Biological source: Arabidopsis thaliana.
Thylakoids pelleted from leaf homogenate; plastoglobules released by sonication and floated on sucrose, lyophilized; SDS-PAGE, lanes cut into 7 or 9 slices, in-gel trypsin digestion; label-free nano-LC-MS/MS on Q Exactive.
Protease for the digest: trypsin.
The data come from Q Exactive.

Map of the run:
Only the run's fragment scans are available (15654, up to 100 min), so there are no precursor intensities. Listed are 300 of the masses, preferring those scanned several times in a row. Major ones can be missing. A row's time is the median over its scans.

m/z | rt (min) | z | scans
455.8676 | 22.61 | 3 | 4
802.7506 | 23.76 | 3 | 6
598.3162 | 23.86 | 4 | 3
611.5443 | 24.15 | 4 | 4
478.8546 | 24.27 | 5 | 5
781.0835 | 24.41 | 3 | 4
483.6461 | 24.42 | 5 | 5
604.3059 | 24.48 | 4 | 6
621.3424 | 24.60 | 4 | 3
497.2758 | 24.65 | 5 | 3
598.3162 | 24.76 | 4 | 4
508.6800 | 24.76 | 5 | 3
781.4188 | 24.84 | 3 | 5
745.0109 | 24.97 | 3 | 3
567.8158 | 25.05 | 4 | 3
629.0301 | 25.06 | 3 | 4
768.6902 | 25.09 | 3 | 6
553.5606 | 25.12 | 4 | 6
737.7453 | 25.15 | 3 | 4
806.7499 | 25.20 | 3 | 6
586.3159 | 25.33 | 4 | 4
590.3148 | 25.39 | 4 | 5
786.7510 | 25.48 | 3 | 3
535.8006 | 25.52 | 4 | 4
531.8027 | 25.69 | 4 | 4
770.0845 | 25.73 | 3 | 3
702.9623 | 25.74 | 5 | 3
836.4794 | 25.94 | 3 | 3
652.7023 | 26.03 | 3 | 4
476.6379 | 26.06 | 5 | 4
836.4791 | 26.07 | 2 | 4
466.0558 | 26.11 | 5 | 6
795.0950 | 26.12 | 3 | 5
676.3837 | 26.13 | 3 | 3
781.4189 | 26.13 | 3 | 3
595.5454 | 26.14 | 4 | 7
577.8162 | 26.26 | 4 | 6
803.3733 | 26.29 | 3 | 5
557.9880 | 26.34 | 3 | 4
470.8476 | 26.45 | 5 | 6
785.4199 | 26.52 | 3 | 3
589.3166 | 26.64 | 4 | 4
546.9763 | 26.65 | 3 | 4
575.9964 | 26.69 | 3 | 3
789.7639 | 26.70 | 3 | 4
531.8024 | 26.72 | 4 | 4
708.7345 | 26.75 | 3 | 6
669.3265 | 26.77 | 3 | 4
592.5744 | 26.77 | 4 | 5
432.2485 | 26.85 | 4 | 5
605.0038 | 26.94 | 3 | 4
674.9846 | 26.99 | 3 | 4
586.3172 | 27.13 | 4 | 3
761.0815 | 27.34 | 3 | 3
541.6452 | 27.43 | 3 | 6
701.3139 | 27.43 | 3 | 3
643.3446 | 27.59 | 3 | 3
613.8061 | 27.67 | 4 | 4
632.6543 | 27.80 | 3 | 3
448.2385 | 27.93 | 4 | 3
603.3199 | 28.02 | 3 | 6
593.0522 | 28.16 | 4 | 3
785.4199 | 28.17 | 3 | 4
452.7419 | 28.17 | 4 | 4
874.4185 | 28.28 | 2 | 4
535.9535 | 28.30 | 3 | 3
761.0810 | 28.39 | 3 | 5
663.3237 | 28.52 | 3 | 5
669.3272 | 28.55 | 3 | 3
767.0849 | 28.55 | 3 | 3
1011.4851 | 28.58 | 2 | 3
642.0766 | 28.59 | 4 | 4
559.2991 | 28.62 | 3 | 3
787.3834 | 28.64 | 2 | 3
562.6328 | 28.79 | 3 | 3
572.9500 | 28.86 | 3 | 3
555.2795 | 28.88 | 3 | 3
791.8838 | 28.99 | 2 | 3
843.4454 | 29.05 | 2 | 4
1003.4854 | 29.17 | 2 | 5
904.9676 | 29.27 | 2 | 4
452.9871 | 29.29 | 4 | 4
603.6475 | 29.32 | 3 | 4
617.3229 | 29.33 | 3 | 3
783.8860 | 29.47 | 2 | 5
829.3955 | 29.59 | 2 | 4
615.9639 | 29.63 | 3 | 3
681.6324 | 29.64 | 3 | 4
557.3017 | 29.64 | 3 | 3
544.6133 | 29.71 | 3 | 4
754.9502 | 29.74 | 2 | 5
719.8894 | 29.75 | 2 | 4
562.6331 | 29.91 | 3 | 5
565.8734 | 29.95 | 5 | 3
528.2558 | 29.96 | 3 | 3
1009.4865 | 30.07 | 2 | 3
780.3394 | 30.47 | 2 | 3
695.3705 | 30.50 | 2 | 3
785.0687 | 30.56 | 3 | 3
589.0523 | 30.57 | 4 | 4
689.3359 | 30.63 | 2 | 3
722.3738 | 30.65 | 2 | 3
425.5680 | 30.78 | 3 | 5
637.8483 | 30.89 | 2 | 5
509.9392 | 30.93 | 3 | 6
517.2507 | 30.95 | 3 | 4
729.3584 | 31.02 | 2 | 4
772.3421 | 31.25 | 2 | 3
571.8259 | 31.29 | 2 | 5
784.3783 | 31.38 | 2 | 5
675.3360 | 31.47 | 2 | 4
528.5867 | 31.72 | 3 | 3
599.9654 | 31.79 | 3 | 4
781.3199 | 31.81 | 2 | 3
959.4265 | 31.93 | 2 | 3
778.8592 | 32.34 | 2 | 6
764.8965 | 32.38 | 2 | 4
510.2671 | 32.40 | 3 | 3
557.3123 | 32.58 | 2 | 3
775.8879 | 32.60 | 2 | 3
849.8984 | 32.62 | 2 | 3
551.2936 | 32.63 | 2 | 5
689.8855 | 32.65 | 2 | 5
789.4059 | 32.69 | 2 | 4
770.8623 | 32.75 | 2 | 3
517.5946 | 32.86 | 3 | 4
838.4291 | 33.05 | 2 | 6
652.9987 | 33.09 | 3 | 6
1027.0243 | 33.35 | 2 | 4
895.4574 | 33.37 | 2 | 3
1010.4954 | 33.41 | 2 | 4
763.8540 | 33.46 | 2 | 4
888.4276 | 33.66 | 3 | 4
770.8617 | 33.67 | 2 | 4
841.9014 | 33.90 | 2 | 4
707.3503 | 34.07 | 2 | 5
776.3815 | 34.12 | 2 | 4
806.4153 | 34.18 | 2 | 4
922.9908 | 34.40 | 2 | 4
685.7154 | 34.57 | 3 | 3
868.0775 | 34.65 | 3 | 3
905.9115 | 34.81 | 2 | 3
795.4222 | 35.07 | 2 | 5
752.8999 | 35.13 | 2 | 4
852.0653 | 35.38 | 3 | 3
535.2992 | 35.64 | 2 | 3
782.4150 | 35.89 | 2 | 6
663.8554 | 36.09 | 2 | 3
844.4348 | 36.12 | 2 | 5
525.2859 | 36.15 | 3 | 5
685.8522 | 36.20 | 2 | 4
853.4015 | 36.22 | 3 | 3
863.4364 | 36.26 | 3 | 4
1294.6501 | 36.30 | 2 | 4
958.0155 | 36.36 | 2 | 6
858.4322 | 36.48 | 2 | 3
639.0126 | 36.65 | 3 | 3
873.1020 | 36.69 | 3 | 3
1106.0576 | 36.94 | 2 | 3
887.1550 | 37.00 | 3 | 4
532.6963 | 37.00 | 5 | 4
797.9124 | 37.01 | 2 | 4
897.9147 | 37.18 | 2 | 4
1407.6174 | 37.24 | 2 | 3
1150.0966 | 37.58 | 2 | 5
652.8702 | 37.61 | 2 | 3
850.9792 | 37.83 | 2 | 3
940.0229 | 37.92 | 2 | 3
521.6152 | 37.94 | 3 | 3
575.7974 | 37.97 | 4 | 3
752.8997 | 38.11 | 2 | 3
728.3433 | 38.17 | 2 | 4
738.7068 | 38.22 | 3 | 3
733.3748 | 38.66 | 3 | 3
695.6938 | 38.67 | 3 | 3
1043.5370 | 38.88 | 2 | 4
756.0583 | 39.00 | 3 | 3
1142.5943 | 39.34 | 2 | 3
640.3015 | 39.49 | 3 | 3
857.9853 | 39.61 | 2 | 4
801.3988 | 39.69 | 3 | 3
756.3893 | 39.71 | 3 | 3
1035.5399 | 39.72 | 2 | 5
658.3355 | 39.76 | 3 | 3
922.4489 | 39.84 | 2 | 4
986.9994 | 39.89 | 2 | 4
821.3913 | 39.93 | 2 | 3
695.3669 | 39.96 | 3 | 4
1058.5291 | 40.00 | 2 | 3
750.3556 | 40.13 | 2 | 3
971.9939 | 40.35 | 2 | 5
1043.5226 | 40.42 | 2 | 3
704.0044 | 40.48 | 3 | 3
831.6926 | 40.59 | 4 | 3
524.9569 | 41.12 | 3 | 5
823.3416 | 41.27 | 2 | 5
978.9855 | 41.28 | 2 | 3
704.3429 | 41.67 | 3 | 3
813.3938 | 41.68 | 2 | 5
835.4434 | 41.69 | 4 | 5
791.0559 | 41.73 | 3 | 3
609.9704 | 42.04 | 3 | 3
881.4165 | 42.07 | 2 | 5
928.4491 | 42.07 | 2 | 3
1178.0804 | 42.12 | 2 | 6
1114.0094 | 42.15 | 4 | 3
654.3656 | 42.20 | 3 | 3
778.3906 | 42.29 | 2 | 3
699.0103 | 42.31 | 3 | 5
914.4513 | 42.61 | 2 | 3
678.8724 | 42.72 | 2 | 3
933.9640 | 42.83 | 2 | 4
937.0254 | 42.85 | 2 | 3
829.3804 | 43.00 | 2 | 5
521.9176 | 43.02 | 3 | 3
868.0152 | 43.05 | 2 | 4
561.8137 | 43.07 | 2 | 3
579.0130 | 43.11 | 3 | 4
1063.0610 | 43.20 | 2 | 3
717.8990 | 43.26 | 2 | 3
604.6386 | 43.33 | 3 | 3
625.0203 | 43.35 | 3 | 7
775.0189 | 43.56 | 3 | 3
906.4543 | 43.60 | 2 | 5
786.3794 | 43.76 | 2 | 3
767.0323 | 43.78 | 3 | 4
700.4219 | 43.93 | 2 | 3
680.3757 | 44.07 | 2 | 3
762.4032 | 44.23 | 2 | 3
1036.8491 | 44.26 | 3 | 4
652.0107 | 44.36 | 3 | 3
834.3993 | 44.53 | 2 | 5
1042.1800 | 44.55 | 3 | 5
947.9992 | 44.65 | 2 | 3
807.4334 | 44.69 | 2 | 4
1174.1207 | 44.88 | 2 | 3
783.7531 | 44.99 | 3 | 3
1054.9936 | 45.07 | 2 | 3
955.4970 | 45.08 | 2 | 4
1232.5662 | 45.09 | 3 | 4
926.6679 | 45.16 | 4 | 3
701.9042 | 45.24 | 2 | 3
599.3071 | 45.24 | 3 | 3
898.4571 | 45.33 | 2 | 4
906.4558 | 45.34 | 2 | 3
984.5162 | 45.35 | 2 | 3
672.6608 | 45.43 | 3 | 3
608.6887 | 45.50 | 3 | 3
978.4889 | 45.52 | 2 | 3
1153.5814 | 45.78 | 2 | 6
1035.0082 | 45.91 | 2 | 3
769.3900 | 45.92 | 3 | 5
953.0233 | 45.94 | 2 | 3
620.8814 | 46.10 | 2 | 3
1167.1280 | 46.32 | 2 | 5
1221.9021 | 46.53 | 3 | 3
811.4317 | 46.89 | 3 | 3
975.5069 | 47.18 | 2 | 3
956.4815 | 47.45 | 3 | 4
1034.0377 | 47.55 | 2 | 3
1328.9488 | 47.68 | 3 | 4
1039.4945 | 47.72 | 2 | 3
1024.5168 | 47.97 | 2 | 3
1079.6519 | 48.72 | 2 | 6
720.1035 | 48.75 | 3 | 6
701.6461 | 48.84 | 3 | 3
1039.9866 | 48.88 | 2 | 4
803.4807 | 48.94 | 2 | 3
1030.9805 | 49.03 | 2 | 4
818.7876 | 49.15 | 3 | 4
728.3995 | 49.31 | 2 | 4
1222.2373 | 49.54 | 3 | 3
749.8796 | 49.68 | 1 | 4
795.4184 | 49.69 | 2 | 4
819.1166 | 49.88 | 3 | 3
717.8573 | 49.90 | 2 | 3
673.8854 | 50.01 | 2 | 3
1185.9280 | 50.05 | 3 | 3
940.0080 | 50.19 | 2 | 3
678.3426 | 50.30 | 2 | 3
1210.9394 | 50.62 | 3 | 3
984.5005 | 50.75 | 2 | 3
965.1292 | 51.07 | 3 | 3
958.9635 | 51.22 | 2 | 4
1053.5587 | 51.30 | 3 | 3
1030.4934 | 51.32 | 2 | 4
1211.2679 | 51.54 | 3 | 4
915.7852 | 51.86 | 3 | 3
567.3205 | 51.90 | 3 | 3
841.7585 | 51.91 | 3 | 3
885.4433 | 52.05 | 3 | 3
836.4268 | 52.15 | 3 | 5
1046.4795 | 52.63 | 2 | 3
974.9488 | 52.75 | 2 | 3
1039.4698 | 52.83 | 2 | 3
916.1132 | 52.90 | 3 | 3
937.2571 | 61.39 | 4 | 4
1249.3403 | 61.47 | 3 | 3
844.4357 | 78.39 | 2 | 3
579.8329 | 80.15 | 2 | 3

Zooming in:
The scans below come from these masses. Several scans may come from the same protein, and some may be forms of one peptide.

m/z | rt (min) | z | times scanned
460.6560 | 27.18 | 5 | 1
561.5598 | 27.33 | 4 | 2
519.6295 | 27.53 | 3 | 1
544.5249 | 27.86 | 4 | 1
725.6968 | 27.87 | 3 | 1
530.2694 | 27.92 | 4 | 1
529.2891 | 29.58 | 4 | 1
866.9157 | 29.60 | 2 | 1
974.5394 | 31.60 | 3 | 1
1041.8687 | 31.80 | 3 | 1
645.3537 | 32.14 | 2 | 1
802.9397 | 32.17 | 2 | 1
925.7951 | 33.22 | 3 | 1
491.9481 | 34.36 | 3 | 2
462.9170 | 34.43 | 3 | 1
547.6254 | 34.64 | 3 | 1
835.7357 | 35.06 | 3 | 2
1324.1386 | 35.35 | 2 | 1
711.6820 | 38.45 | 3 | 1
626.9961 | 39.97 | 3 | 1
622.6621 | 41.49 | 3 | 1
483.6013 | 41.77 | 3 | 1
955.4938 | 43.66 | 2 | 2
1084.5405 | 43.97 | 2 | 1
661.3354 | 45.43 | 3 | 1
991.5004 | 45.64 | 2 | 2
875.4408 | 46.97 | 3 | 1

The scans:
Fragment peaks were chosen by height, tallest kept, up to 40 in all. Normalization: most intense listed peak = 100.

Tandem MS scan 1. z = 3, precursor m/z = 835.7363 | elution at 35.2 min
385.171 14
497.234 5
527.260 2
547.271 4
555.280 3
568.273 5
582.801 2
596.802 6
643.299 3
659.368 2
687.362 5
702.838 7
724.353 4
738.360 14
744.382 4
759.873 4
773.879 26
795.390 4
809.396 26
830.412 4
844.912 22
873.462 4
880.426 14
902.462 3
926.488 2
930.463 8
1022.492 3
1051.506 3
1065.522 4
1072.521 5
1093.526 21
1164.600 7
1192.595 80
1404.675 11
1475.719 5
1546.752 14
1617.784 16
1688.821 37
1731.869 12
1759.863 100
Rank 1: AVEIHHGWYVPDAAAAAPSEAVPM[+15.9949]
Posterior probability: 0.50
Runners-up: AVEIHHGWYVPDAAAAAPSEAVP[+15.9949]M - 0.45
The doubt is over which residue is modified.
From: Small ribosomal subunit protein bS20c (RPS20, Q9ASV6)
What each peak is under the best match:
ion	m/z
internal APSE	385.171
internal PDAAAA	497.234
b9++	547.271
b10++	596.802
a6	659.368
b6	687.362
b12++	702.838
b13++	738.360
b7	744.382
b14++	773.879
b15++	809.396
b16++	844.912
b17++	880.426
a8	902.462
b8	930.463
b21++	1072.521
b9	1093.526
a10	1164.600
b10	1192.595
b12	1404.675
b13	1475.719
b14	1546.752
b15	1617.784
b16	1688.821
a17	1731.869
b17	1759.863

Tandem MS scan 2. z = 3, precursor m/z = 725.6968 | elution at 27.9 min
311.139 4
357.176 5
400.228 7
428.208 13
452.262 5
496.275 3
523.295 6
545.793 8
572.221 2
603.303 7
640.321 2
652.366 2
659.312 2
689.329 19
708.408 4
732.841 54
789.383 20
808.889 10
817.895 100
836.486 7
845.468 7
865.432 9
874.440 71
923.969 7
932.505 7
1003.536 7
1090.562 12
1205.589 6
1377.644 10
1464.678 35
Rank 1: AGAEVIGISGDDSASHK[+57.0215]AFASK
Posterior probability: 0.65
From: Peroxiredoxin Q, chloroplastic (PRXQ, Q9LU86), if the peptide is right
What each peak is:
ion	m/z
b4-H2O	311.139
internal GAEV	357.176
b5	428.208
y5	523.295
y10++	545.793
y11++	603.303
y13++	689.329
y6	708.408
y14++	732.841
y15++	789.383
y16-H2O++	808.889
y16++	817.895
y7	845.468
y17-H2O++	865.432
y17++	874.440
y18++	923.969
y8	932.505
y9	1003.536
y10	1090.562
y11	1205.589
y13	1377.644
y14	1464.678

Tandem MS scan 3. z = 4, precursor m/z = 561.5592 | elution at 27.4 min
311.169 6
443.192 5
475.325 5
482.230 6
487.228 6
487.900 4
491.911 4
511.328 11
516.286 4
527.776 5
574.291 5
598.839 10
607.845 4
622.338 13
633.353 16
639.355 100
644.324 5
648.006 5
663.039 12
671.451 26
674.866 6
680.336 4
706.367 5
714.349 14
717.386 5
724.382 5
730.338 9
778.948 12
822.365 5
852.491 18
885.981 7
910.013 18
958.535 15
Rank 1: GQAAPDFTLKDQN[+0.9840]GKPVSLKK
Posterior probability: 0.85
From: Peroxiredoxin Q, chloroplastic (PRXQ, Q9LU86)
What each peak is:
ion	m/z
y4	475.325
internal PDFTL	574.291
y11-H2O++	598.839
y11++	607.845
y17+++	639.355
y18+++	663.039
y6	671.451
y14++	778.948
y15++	852.491
y16++	910.013
y17++	958.535

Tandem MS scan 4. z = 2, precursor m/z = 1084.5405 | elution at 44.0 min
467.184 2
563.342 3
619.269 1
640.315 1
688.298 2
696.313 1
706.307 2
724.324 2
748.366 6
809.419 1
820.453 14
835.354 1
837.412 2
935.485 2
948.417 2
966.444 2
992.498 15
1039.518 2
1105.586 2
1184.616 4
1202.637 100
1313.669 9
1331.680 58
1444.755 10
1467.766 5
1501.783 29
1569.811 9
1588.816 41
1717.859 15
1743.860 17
Rank 1: LSSYESGIEPIGDAWLQFR
Posterior probability: 0.99
From: NAD(P)H-quinone oxidoreductase subunit 3, chloroplastic (ndhC, P56751)
What each peak is:
ion	m/z
internal PIGDAW	640.315
b7-H2O	706.307
b7	724.324
y6	820.453
b8	837.412
y7	935.485
b9	966.444
y8	992.498
y9	1105.586
y10-H2O	1184.616
y10	1202.637
y11-H2O	1313.669
y11	1331.680
y12	1444.755
y13	1501.783
y14	1588.816
y15	1717.859

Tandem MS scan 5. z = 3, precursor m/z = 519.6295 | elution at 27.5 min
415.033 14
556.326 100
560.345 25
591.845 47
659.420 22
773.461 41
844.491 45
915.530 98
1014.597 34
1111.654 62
Rank 1: STSVAPVAANVGDLKK
Posterior probability: 0.99
From: Putative DNA-binding protein At1g48610 (At1g48610, Q94AD1)
What each peak is:
ion	m/z
y11++	556.326
y5	560.345
y12++	591.845
y6	659.420
y7	773.461
y8	844.491
y9	915.530
y10	1014.597
y11	1111.654

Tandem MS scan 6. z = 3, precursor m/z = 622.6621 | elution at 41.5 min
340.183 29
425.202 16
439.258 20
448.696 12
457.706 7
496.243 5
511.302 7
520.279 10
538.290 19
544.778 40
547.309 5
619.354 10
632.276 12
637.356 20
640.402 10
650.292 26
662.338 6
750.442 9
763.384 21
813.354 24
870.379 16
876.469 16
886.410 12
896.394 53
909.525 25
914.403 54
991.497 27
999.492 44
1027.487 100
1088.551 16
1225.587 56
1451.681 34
Rank 1: RENYSYTLPTPELVLA
Posterior probability: 0.90
From: Large ribosomal subunit protein bL27c (RPL27, Q9FLN4)
What each peak is:
ion	m/z
internal PTPE	425.202
internal PELV	439.258
b7-H2O++	448.696
b7++	457.706
internal PTPEL	538.290
b5-H2O	632.276
internal PTPELV	637.356
b5	650.292
b6	813.354
a7	886.410
b7-H2O	896.394
b7	914.403
a8	999.492
b8	1027.487
b10	1225.587
b12	1451.681

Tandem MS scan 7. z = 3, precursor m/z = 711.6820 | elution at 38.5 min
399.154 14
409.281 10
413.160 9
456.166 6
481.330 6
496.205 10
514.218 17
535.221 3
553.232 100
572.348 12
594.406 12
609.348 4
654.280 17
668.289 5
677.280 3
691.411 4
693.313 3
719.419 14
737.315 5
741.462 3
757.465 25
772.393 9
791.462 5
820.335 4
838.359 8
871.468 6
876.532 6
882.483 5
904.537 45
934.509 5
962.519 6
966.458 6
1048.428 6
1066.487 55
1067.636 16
Rank 1: GKPVVLYFYPADETPGC[+47.9847]TK
Posterior probability: 0.25
From: Peroxiredoxin Q, chloroplastic (PRXQ, Q9LU86), if the peptide is right
What each peak is:
ion	m/z
y3	399.154
internal PVVL	409.281
internal PADET	514.218
y5-H2O	535.221
y5	553.232
internal PVVLY	572.348
b6	594.406
b11-H2O++	609.348
y6	654.280
internal PVVLYF	719.419
b7	757.465
b8	904.537
y10-H2O	1048.428

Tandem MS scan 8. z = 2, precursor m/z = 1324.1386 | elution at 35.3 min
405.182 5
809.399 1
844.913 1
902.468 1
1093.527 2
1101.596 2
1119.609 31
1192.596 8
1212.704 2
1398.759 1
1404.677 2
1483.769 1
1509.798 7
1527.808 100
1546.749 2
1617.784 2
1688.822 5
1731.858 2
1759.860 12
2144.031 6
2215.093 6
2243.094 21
Rank 1: AVEIHHGWYVPDAAAAAPSEAVPM[+15.9949]AA
Posterior probability: 0.90
From: Small ribosomal subunit protein bS20c (RPS20, Q9ASV6)
What each peak is:
ion	m/z
y4	405.182
b15++	809.399
b16++	844.913
b9	1093.527
b10	1192.596
b12	1404.677
b14	1546.749
b15	1617.784
b16	1688.822
a17	1731.858
b17	1759.860
b21	2144.031
a22	2215.093
b22	2243.094

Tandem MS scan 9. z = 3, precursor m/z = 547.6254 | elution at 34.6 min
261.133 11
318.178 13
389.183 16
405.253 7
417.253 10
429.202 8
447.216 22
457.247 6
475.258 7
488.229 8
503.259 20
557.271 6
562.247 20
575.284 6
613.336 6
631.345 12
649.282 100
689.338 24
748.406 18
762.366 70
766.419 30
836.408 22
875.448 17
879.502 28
Rank 1: YKLPYTLLSDEGNK
Posterior probability: 0.99
From: Peroxiredoxin Q, chloroplastic (PRXQ, Q9LU86)
What each peak is:
ion	m/z
y3	318.178
b3	405.253
y4	447.216
internal LPYT	475.258
y5	562.247
y6	649.282
b6-H2O	748.406
y7	762.366
b6	766.419
y8	875.448
b7	879.502

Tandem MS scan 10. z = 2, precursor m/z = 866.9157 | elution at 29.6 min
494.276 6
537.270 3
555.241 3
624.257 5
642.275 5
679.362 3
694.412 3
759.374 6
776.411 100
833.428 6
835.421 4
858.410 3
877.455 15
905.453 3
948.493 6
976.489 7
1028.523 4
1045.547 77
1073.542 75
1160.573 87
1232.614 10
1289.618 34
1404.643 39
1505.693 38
Rank 1: LNTDES[+27.9949]PATPGQYGVR
Posterior probability: 0.35
Runners-up: LNTDESPAT[+27.9949]PGQYGVR - 0.30
The doubt is over which residue is modified.
From: Thioredoxin M1, chloroplastic (At1g03680, O48737), if the peptide is right
What each peak is under the best match:
ion	m/z
y4	494.276
b5-H2O	555.241
y7-NH3	759.374
y7	776.411
y8	877.455
y9	948.493
y10-NH3	1028.523
y10	1045.547
y11	1160.573
y12	1289.618
y13	1404.643
y14	1505.693

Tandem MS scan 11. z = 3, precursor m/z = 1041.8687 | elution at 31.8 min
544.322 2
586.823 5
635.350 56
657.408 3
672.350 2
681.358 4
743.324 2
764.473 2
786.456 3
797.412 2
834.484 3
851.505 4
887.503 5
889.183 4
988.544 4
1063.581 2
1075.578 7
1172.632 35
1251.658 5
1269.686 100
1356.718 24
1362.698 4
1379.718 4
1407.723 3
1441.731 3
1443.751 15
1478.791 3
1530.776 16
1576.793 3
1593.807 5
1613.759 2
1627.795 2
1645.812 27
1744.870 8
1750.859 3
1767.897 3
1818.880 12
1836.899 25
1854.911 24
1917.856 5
Rank 1: QLKPTPVSPDGSTAVDSSSPPSTTELQIQR
Posterior probability: 0.99
From: AT3g61870/F21F14_40 (F21F14.40, Q9M277)
What each peak is:
ion	m/z
y4	544.322
y10++	586.823
y11++	635.350
y5	657.408
b14-H2O++	681.358
b7	764.473
y6	786.456
b16++	797.412
b8-NH3	834.484
b8	851.505
y7	887.503
y8	988.544
b10	1063.581
y9	1075.578
y10	1172.632
y11-H2O	1251.658
y11	1269.686
y12	1356.718
b14-NH3	1362.698
b14	1379.718
y28++	1441.731
y13	1443.751
b15	1478.791
y14	1530.776
b16-NH3	1576.793
b16	1593.807
y15-H2O	1627.795
y15	1645.812
y16	1744.870
b18-NH3	1750.859
b18	1767.897
b19-H2O	1836.899
b19	1854.911

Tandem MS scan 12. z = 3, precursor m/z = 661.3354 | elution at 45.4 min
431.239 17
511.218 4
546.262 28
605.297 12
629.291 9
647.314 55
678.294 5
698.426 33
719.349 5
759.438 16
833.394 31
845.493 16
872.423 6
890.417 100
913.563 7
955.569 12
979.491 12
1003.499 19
Rank 1: LAGIGGFSEFLGWTDQQR
Posterior probability: 0.90
From: Rhodanese-like domain-containing protein 11, chloroplastic (STR11, Q0WWT7)
What each peak is:
ion	m/z
y3	431.239
internal FSEF	511.218
y4	546.262
y5	647.314
y6	833.394
y7	890.417
b10	979.491
y8	1003.499

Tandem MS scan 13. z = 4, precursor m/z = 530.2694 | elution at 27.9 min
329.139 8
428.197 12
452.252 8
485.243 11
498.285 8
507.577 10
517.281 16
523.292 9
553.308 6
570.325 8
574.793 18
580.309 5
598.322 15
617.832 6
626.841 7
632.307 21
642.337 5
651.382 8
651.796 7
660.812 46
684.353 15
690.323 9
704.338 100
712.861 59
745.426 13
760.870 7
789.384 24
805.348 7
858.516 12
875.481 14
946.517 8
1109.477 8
Rank 1: AGAEVIGISGDDSASHKAFASK
Posterior probability: 0.99
From: Peroxiredoxin Q, chloroplastic (PRXQ, Q9LU86)
What each peak is:
ion	m/z
y4	452.252
y15+++	507.577
y10++	517.281
y5	523.292
a7	570.325
y11++	574.793
b7-H2O	580.309
b7	598.322
y12++	632.307
y6	651.382
y13++	660.812
y14++	704.338
y15++	760.870
y16++	789.384
y8	875.481
y9	946.517

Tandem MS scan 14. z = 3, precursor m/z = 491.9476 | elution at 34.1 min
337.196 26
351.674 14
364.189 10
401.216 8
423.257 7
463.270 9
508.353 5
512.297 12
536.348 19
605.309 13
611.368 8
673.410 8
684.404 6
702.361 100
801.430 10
Rank 1: not identified

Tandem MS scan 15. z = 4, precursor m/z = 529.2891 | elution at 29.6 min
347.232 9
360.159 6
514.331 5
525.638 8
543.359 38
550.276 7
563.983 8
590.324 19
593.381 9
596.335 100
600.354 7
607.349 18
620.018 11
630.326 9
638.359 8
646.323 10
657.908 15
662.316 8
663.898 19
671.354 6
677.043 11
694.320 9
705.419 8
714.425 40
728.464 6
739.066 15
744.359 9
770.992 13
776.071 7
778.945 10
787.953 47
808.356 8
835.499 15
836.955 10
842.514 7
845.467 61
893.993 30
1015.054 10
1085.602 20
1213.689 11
Relative to scan 3, the neutral mass is about 129.08 Da lighter. Shifted by that mass, divided by the ion's charge: that scan's y14++ to 714.425 (y13++ here), y15++ to 787.953 (y14++ here), y16++ to 845.467 (y15++ here), y17++ to 893.993 (y16++ here), y17+++ to 596.335 (y16+++ here).
Rank 1: GQAAPDFTLKDQNGKPVSLK
Posterior probability: 0.99
From: Peroxiredoxin Q, chloroplastic (PRXQ, Q9LU86)
What each peak is:
ion	m/z
y3	347.232
internal PDF	360.159
y14+++	525.638
y5	543.359
y15+++	563.983
y16+++	596.335
y11++	607.349
y17+++	620.018
y12++	663.898
y13-H2O++	705.419
y13++	714.425
y7	728.464
y14-H2O++	778.945
y14++	787.953
y15-NH3++	836.955
y8	842.514
y15++	845.467
y16++	893.993
y10	1085.602
y11	1213.689

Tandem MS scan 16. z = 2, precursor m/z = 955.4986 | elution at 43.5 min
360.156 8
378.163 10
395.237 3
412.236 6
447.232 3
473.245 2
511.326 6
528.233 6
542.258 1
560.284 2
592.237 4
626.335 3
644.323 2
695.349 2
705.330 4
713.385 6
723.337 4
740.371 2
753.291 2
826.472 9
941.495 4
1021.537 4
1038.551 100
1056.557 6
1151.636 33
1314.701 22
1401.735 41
Rank 1: GPTRPSFEALVISHQDR
Posterior probability: 0.60
From: Chromatin-remodeling ATPase INO80 (INO80, Q8RXS6), if the peptide is right
What each peak is:
ion	m/z
b4	412.236
y9-NH3	1021.537
b10-H2O	1038.551
b10	1056.557
y11	1314.701
y12	1401.735

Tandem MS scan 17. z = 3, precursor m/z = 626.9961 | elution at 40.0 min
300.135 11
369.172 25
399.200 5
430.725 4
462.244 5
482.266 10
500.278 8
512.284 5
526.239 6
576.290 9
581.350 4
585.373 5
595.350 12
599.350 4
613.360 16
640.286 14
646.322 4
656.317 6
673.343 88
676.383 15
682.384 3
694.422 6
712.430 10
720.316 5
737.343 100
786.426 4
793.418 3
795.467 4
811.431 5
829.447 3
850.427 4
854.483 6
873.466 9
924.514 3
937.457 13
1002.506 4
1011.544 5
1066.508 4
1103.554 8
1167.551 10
Rank 1: TVIEGLVTESLPNGM[+15.9949]FR
Posterior probability: 0.99
From: Translation initiation factor IF-1, chloroplastic (At4g11175, O82499)
What each peak is:
ion	m/z
y6++	369.172
y4-CH4SO	462.244
b5-H2O	482.266
b5	500.278
y4	526.239
y5-CH4SO	576.290
b6-H2O	595.350
b6	613.360
y5	640.286
y6-CH4SO	673.343
b7-H2O	694.422
b7	712.430
y6-NH3	720.316
y6	737.343
y7-CH4SO	786.426
b8-H2O	795.467
y7	850.427
y8-CH4SO	873.466
b9-H2O	924.514
y8	937.457
y9-CH4SO	1002.506
b10-H2O	1011.544
y9	1066.508
y10-CH4SO	1103.554
y10	1167.551

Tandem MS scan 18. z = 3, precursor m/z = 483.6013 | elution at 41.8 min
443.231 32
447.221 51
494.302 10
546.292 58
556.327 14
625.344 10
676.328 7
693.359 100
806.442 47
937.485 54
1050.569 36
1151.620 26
Rank 1: SIPTIMIFVNGEK
Posterior probability: 0.99
From: Thioredoxin M1, chloroplastic (At1g03680, O48737)
What each peak is:
ion	m/z
internal PTIM	443.231
y4	447.221
b5-H2O	494.302
y5	546.292
b6-H2O	625.344
y6-NH3	676.328
y6	693.359
y7	806.442
y8	937.485
y9	1050.569
y10	1151.620

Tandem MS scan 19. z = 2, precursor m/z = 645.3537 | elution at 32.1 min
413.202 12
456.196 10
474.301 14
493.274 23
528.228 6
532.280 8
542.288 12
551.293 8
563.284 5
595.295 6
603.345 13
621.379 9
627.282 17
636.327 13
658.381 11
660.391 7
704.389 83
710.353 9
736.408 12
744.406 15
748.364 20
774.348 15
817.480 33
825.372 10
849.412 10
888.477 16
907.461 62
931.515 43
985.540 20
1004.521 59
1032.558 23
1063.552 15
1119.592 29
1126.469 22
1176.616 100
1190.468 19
Rank 1: IGSTNITES[+27.9949]IVK
Posterior probability: 0.85
From: Small ribosomal subunit protein uS8c (rps8, P56801)
What each peak is:
ion	m/z
y4	474.301
y10-H2O++	551.293
y5	603.345
y6	704.389
y7	817.480
y8	931.515
y9	1032.558
y10	1119.592
y11	1176.616

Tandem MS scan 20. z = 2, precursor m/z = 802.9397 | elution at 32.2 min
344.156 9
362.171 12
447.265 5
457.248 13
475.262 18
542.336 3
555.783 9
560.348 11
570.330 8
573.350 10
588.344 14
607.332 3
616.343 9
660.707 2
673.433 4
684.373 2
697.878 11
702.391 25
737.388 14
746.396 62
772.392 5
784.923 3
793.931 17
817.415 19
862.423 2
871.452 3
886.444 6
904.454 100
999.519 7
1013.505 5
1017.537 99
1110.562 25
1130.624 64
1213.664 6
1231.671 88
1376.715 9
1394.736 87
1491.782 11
Rank 1: LPYTLLSDEGNKVR
Posterior probability: 0.99
From: Peroxiredoxin Q, chloroplastic (PRXQ, Q9LU86)
What each peak is:
ion	m/z
internal PYT	362.171
a4	447.265
b4-H2O	457.248
b4	475.262
a5	560.348
b5-H2O	570.330
y5	573.350
b5	588.344
y11-H2O++	607.332
y11++	616.343
y6-H2O	684.373
y12++	697.878
y6	702.391
y13-H2O++	737.388
y13++	746.396
parent-H2O++	793.931
y7	817.415
y8-H2O	886.444
y8	904.454
y9-H2O	999.519
y9	1017.537
y10	1130.624
y11-H2O	1213.664
y11	1231.671
y12-H2O	1376.715
y12	1394.736
y13	1491.782

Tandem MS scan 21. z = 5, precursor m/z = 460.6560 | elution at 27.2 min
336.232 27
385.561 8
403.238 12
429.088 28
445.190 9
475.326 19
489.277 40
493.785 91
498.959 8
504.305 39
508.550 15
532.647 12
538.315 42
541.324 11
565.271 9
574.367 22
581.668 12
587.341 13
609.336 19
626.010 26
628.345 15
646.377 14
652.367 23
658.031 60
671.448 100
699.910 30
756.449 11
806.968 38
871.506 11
Rank 1: GQAAPDFTLKDQNGK[+57.0215]PVSLKK
Posterior probability: 0.20
Runners-up: GQAAPDFTLK[+57.0215]DQNGKPVSLKK - 0.20
The doubt is over which residue is modified.
From: Peroxiredoxin Q, chloroplastic (PRXQ, Q9LU86), if the peptide is right
What each peak is under the best match:
ion	m/z
y6++	336.232
y4	475.326
y14+++	538.315
y15+++	587.341
y17+++	658.031
y6	671.448
y12++	699.910
y13++	756.449
y14++	806.968
y15-H2O++	871.506

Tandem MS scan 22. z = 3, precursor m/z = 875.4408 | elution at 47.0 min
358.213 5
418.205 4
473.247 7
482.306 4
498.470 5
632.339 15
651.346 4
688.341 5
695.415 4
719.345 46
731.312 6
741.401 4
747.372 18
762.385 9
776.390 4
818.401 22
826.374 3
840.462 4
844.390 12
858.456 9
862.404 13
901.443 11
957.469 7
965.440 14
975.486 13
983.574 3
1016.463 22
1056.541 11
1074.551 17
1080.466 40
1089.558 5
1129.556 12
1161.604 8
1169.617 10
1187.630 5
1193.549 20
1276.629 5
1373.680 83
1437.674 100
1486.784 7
Rank 1: SEYGGPGTLLVIPFIDM[+15.9949]ADTLNER
Posterior probability: 0.90
From: Protein PLASTID REDOX INSENSITIVE 2, chloroplastic (PRIN2, Q9XIK0)
What each peak is:
ion	m/z
internal IPF	358.213
y3	418.205
y5	632.339
y12++	719.345
b8-H2O	731.312
y6	747.372
y7	818.401
b9-H2O	844.390
b9	862.404
y8-CH4SO	901.443
b10-H2O	957.469
y8	965.440
b10	975.486
y9-CH4SO	1016.463
b11-H2O	1056.541
b11	1074.551
y9	1080.466
y10-CH4SO	1129.556
b12-H2O	1169.617
b12	1187.630
y10	1193.549
y11-CH4SO	1276.629
y12-CH4SO	1373.680
y12	1437.674

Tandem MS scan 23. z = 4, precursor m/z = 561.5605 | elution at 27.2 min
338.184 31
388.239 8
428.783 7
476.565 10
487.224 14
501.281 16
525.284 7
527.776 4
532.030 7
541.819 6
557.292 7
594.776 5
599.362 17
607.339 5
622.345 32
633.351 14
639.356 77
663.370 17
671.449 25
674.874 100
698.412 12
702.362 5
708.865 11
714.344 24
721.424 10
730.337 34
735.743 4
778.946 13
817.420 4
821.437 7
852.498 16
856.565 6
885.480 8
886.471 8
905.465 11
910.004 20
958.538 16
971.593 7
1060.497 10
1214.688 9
Same precursor as scan 3 and at about the same time. The peaks in common include that scan's y6, y14++, y15++, y16++, y17++ and y17+++.
Rank 1: GQAAPDFTLKDQN[+0.9840]GKPVSLKK
Posterior probability: 0.90
From: Peroxiredoxin Q, chloroplastic (PRXQ, Q9LU86)
What each peak is:
ion	m/z
y8++	428.783
y10-NH3++	541.819
parent-NH3++++	557.292
y17+++	639.356
y12-NH3++	663.370
y6	671.449
y14++	778.946
y15++	852.498
y8	856.565
y16++	910.004
y17++	958.538
y9	971.593
y11	1214.688

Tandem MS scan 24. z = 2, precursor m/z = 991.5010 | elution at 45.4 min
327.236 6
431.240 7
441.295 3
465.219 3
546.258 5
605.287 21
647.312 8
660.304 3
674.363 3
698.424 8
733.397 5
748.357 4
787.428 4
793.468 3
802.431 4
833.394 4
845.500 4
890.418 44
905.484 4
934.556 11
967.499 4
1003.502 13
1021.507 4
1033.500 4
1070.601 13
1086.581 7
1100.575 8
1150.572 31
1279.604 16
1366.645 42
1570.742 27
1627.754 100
Same neutral mass as scan 12, in a different charge state and at about the same time. Shared peaks include that scan's y3, y4, y5, y6, y7 and y8.
Rank 1: LAGIGGFSEFLGWTDQQR
Posterior probability: 0.99
From: Rhodanese-like domain-containing protein 11, chloroplastic (STR11, Q0WWT7)
What each peak is:
ion	m/z
y3	431.240
y4	546.258
y5	647.312
y12-H2O++	748.357
y6	833.394
y7	890.418
y8	1003.502
y9	1150.572
y10	1279.604
y11	1366.645
y13	1570.742
y14	1627.754

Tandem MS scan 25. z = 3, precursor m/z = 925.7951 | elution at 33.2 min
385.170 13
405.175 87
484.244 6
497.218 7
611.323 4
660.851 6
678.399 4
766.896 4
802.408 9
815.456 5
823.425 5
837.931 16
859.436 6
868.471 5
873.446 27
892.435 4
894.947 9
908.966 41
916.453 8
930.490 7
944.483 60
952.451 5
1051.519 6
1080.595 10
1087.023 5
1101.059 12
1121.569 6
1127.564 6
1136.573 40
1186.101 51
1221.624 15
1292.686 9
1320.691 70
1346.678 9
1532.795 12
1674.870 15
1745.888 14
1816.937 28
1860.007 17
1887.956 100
Compared with scan 8, this peptide measures about 128.10 Da heavier. Shifted by that mass: that scan's b9 to 1221.624 (b10 here), b10 to 1320.691 (b11 here), b12 to 1532.795 (b13 here), b14 to 1674.870 (b15 here), b15 to 1745.888 (b16 here).
Rank 1: KAVEIHHGWYVPDAAAAAPSEAVPM[+15.9949]AA
Posterior probability: 0.99
From: Small ribosomal subunit protein bS20c (RPS20, Q9ASV6)
What each peak is:
ion	m/z
internal PSEAV	484.244
b10++	611.323
b11++	660.851
b6	678.399
b13++	766.896
b14++	802.408
b7	815.456
b15++	837.931
b16++	873.446
b17++	908.966
b18++	944.483
b21++	1101.059
b22-H2O++	1127.564
b22++	1136.573
b23++	1186.101
b10	1221.624
b11	1320.691
b13	1532.795
b15	1674.870
b16	1745.888
b17	1816.937
b18	1887.956

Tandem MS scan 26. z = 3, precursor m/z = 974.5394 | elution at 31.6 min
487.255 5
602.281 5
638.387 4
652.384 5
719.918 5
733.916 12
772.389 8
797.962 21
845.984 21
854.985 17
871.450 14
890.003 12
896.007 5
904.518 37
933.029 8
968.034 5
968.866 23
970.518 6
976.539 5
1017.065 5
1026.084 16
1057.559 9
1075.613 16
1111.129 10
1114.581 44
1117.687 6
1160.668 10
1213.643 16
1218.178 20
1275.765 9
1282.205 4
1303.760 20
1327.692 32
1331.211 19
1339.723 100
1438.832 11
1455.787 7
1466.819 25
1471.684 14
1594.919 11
Rank 1: no confident match

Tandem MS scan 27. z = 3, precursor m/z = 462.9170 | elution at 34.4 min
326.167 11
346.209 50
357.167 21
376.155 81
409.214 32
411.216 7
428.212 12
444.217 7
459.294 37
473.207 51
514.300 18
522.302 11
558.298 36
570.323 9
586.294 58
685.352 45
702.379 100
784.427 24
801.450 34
Rank 1: M[+15.9949]IDPIVNELAQK
Posterior probability: 0.99
From: Thioredoxin M1, chloroplastic (At1g03680, O48737)
What each peak is:
ion	m/z
y3	346.209
b3	376.155
internal NELA	428.212
y4	459.294
b4	473.207
a5	558.298
y5-H2O	570.323
b5	586.294
y6	702.379
y7-NH3	784.427
y7	801.450

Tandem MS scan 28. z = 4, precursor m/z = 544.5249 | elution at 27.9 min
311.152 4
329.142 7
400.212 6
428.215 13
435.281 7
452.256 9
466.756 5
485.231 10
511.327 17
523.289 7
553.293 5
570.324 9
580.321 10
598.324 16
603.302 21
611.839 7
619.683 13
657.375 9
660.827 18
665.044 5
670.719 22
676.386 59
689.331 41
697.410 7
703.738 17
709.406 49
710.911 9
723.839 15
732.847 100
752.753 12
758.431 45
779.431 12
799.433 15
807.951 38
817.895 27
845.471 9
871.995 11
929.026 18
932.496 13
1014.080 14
Rank 1: AGAEVIGISGDDSASHK[+57.0215]AFASK
Posterior probability: 0.40
Runners-up: AGAEVIGISGDDSASH[+57.0215]KAFASK - 0.30
The doubt is over which residue is modified.
From: Peroxiredoxin Q, chloroplastic (PRXQ, Q9LU86), if the peptide is right
What each peak is under the best match:
ion	m/z
b4	329.142
b5	428.215
y4	452.256
y8++	466.756
y5	523.289
a7	570.324
b7-H2O	580.321
b7	598.324
y11++	603.302
y12++	660.827
y13++	689.331
y14-H2O++	723.839
y14++	732.847
y16++	817.895
y7	845.471
y8	932.496

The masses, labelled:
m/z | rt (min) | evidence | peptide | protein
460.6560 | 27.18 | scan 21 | GQAAPDFTLKDQNGK[+57.0215]PVSLKK (only a guess) | PRXQ, if the peptide is right
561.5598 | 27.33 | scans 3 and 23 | GQAAPDFTLKDQN[+0.9840]GKPVSLKK | PRXQ
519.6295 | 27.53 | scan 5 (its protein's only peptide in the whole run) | STSVAPVAANVGDLKK | At1g48610 (rests on one peptide)
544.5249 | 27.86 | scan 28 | AGAEVIGISGDDSASHK[+57.0215]AFASK (only a guess) | PRXQ, if the peptide is right
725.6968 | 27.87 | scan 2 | AGAEVIGISGDDSASHK[+57.0215]AFASK (uncertain) | PRXQ, if the peptide is right
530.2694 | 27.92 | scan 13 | AGAEVIGISGDDSASHKAFASK | PRXQ
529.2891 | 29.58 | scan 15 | GQAAPDFTLKDQNGKPVSLK | PRXQ
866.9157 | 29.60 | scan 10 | LNTDES[+27.9949]PATPGQYGVR (only a guess) | At1g03680, if the peptide is right
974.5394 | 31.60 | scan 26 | unlabelled | -
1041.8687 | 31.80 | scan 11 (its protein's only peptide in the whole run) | QLKPTPVSPDGSTAVDSSSPPSTTELQIQR | F21F14.40 (rests on one peptide)
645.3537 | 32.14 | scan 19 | IGSTNITES[+27.9949]IVK | rps8
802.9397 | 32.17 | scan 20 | LPYTLLSDEGNKVR | PRXQ
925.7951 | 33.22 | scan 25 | KAVEIHHGWYVPDAAAAAPSEAVPM[+15.9949]AA | RPS20
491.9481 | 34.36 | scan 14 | unlabelled | -
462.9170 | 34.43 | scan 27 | M[+15.9949]IDPIVNELAQK | At1g03680
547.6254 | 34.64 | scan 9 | YKLPYTLLSDEGNK | PRXQ
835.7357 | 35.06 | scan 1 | AVEIHHGWYVPDAAAAAPSEAVPM[+15.9949] (site uncertain) | RPS20
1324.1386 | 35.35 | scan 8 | AVEIHHGWYVPDAAAAAPSEAVPM[+15.9949]AA | RPS20
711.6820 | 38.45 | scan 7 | GKPVVLYFYPADETPGC[+47.9847]TK (only a guess) | PRXQ, if the peptide is right
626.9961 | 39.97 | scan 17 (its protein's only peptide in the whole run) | TVIEGLVTESLPNGM[+15.9949]FR | At4g11175 (rests on one peptide)
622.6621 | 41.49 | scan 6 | RENYSYTLPTPELVLA | RPL27
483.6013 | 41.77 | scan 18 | SIPTIMIFVNGEK | At1g03680
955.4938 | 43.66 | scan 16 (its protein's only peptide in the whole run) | GPTRPSFEALVISHQDR (uncertain) | INO80, if the peptide is right (rests on one peptide)
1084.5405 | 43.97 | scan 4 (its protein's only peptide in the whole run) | LSSYESGIEPIGDAWLQFR | ndhC (rests on one peptide)
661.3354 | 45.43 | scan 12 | LAGIGGFSEFLGWTDQQR | STR11
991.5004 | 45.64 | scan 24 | LAGIGGFSEFLGWTDQQR | STR11
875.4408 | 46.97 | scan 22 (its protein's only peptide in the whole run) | SEYGGPGTLLVIPFIDM[+15.9949]ADTLNER | PRIN2 (rests on one peptide)

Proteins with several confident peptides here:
- Scans 1, 8 and 25: 3 peptides of Small ribosomal subunit protein bS20c (RPS20, Q9ASV6). These scans cover residues 176-202 of its 202 residues.
- Scans 3, 9, 13, 15, 20 and 23: 5 peptides of Peroxiredoxin Q, chloroplastic (PRXQ, Q9LU86). These scans cover residues 72-92 and 128-165 of its 216 residues. Scans 2, 7, 21 and 28 may belong here too.
- Scans 18 and 27: 2 peptides of Thioredoxin M1, chloroplastic (At1g03680, O48737). These scans cover residues 109-120 and 146-158 of its 179 residues. Scan 10 may belong here too.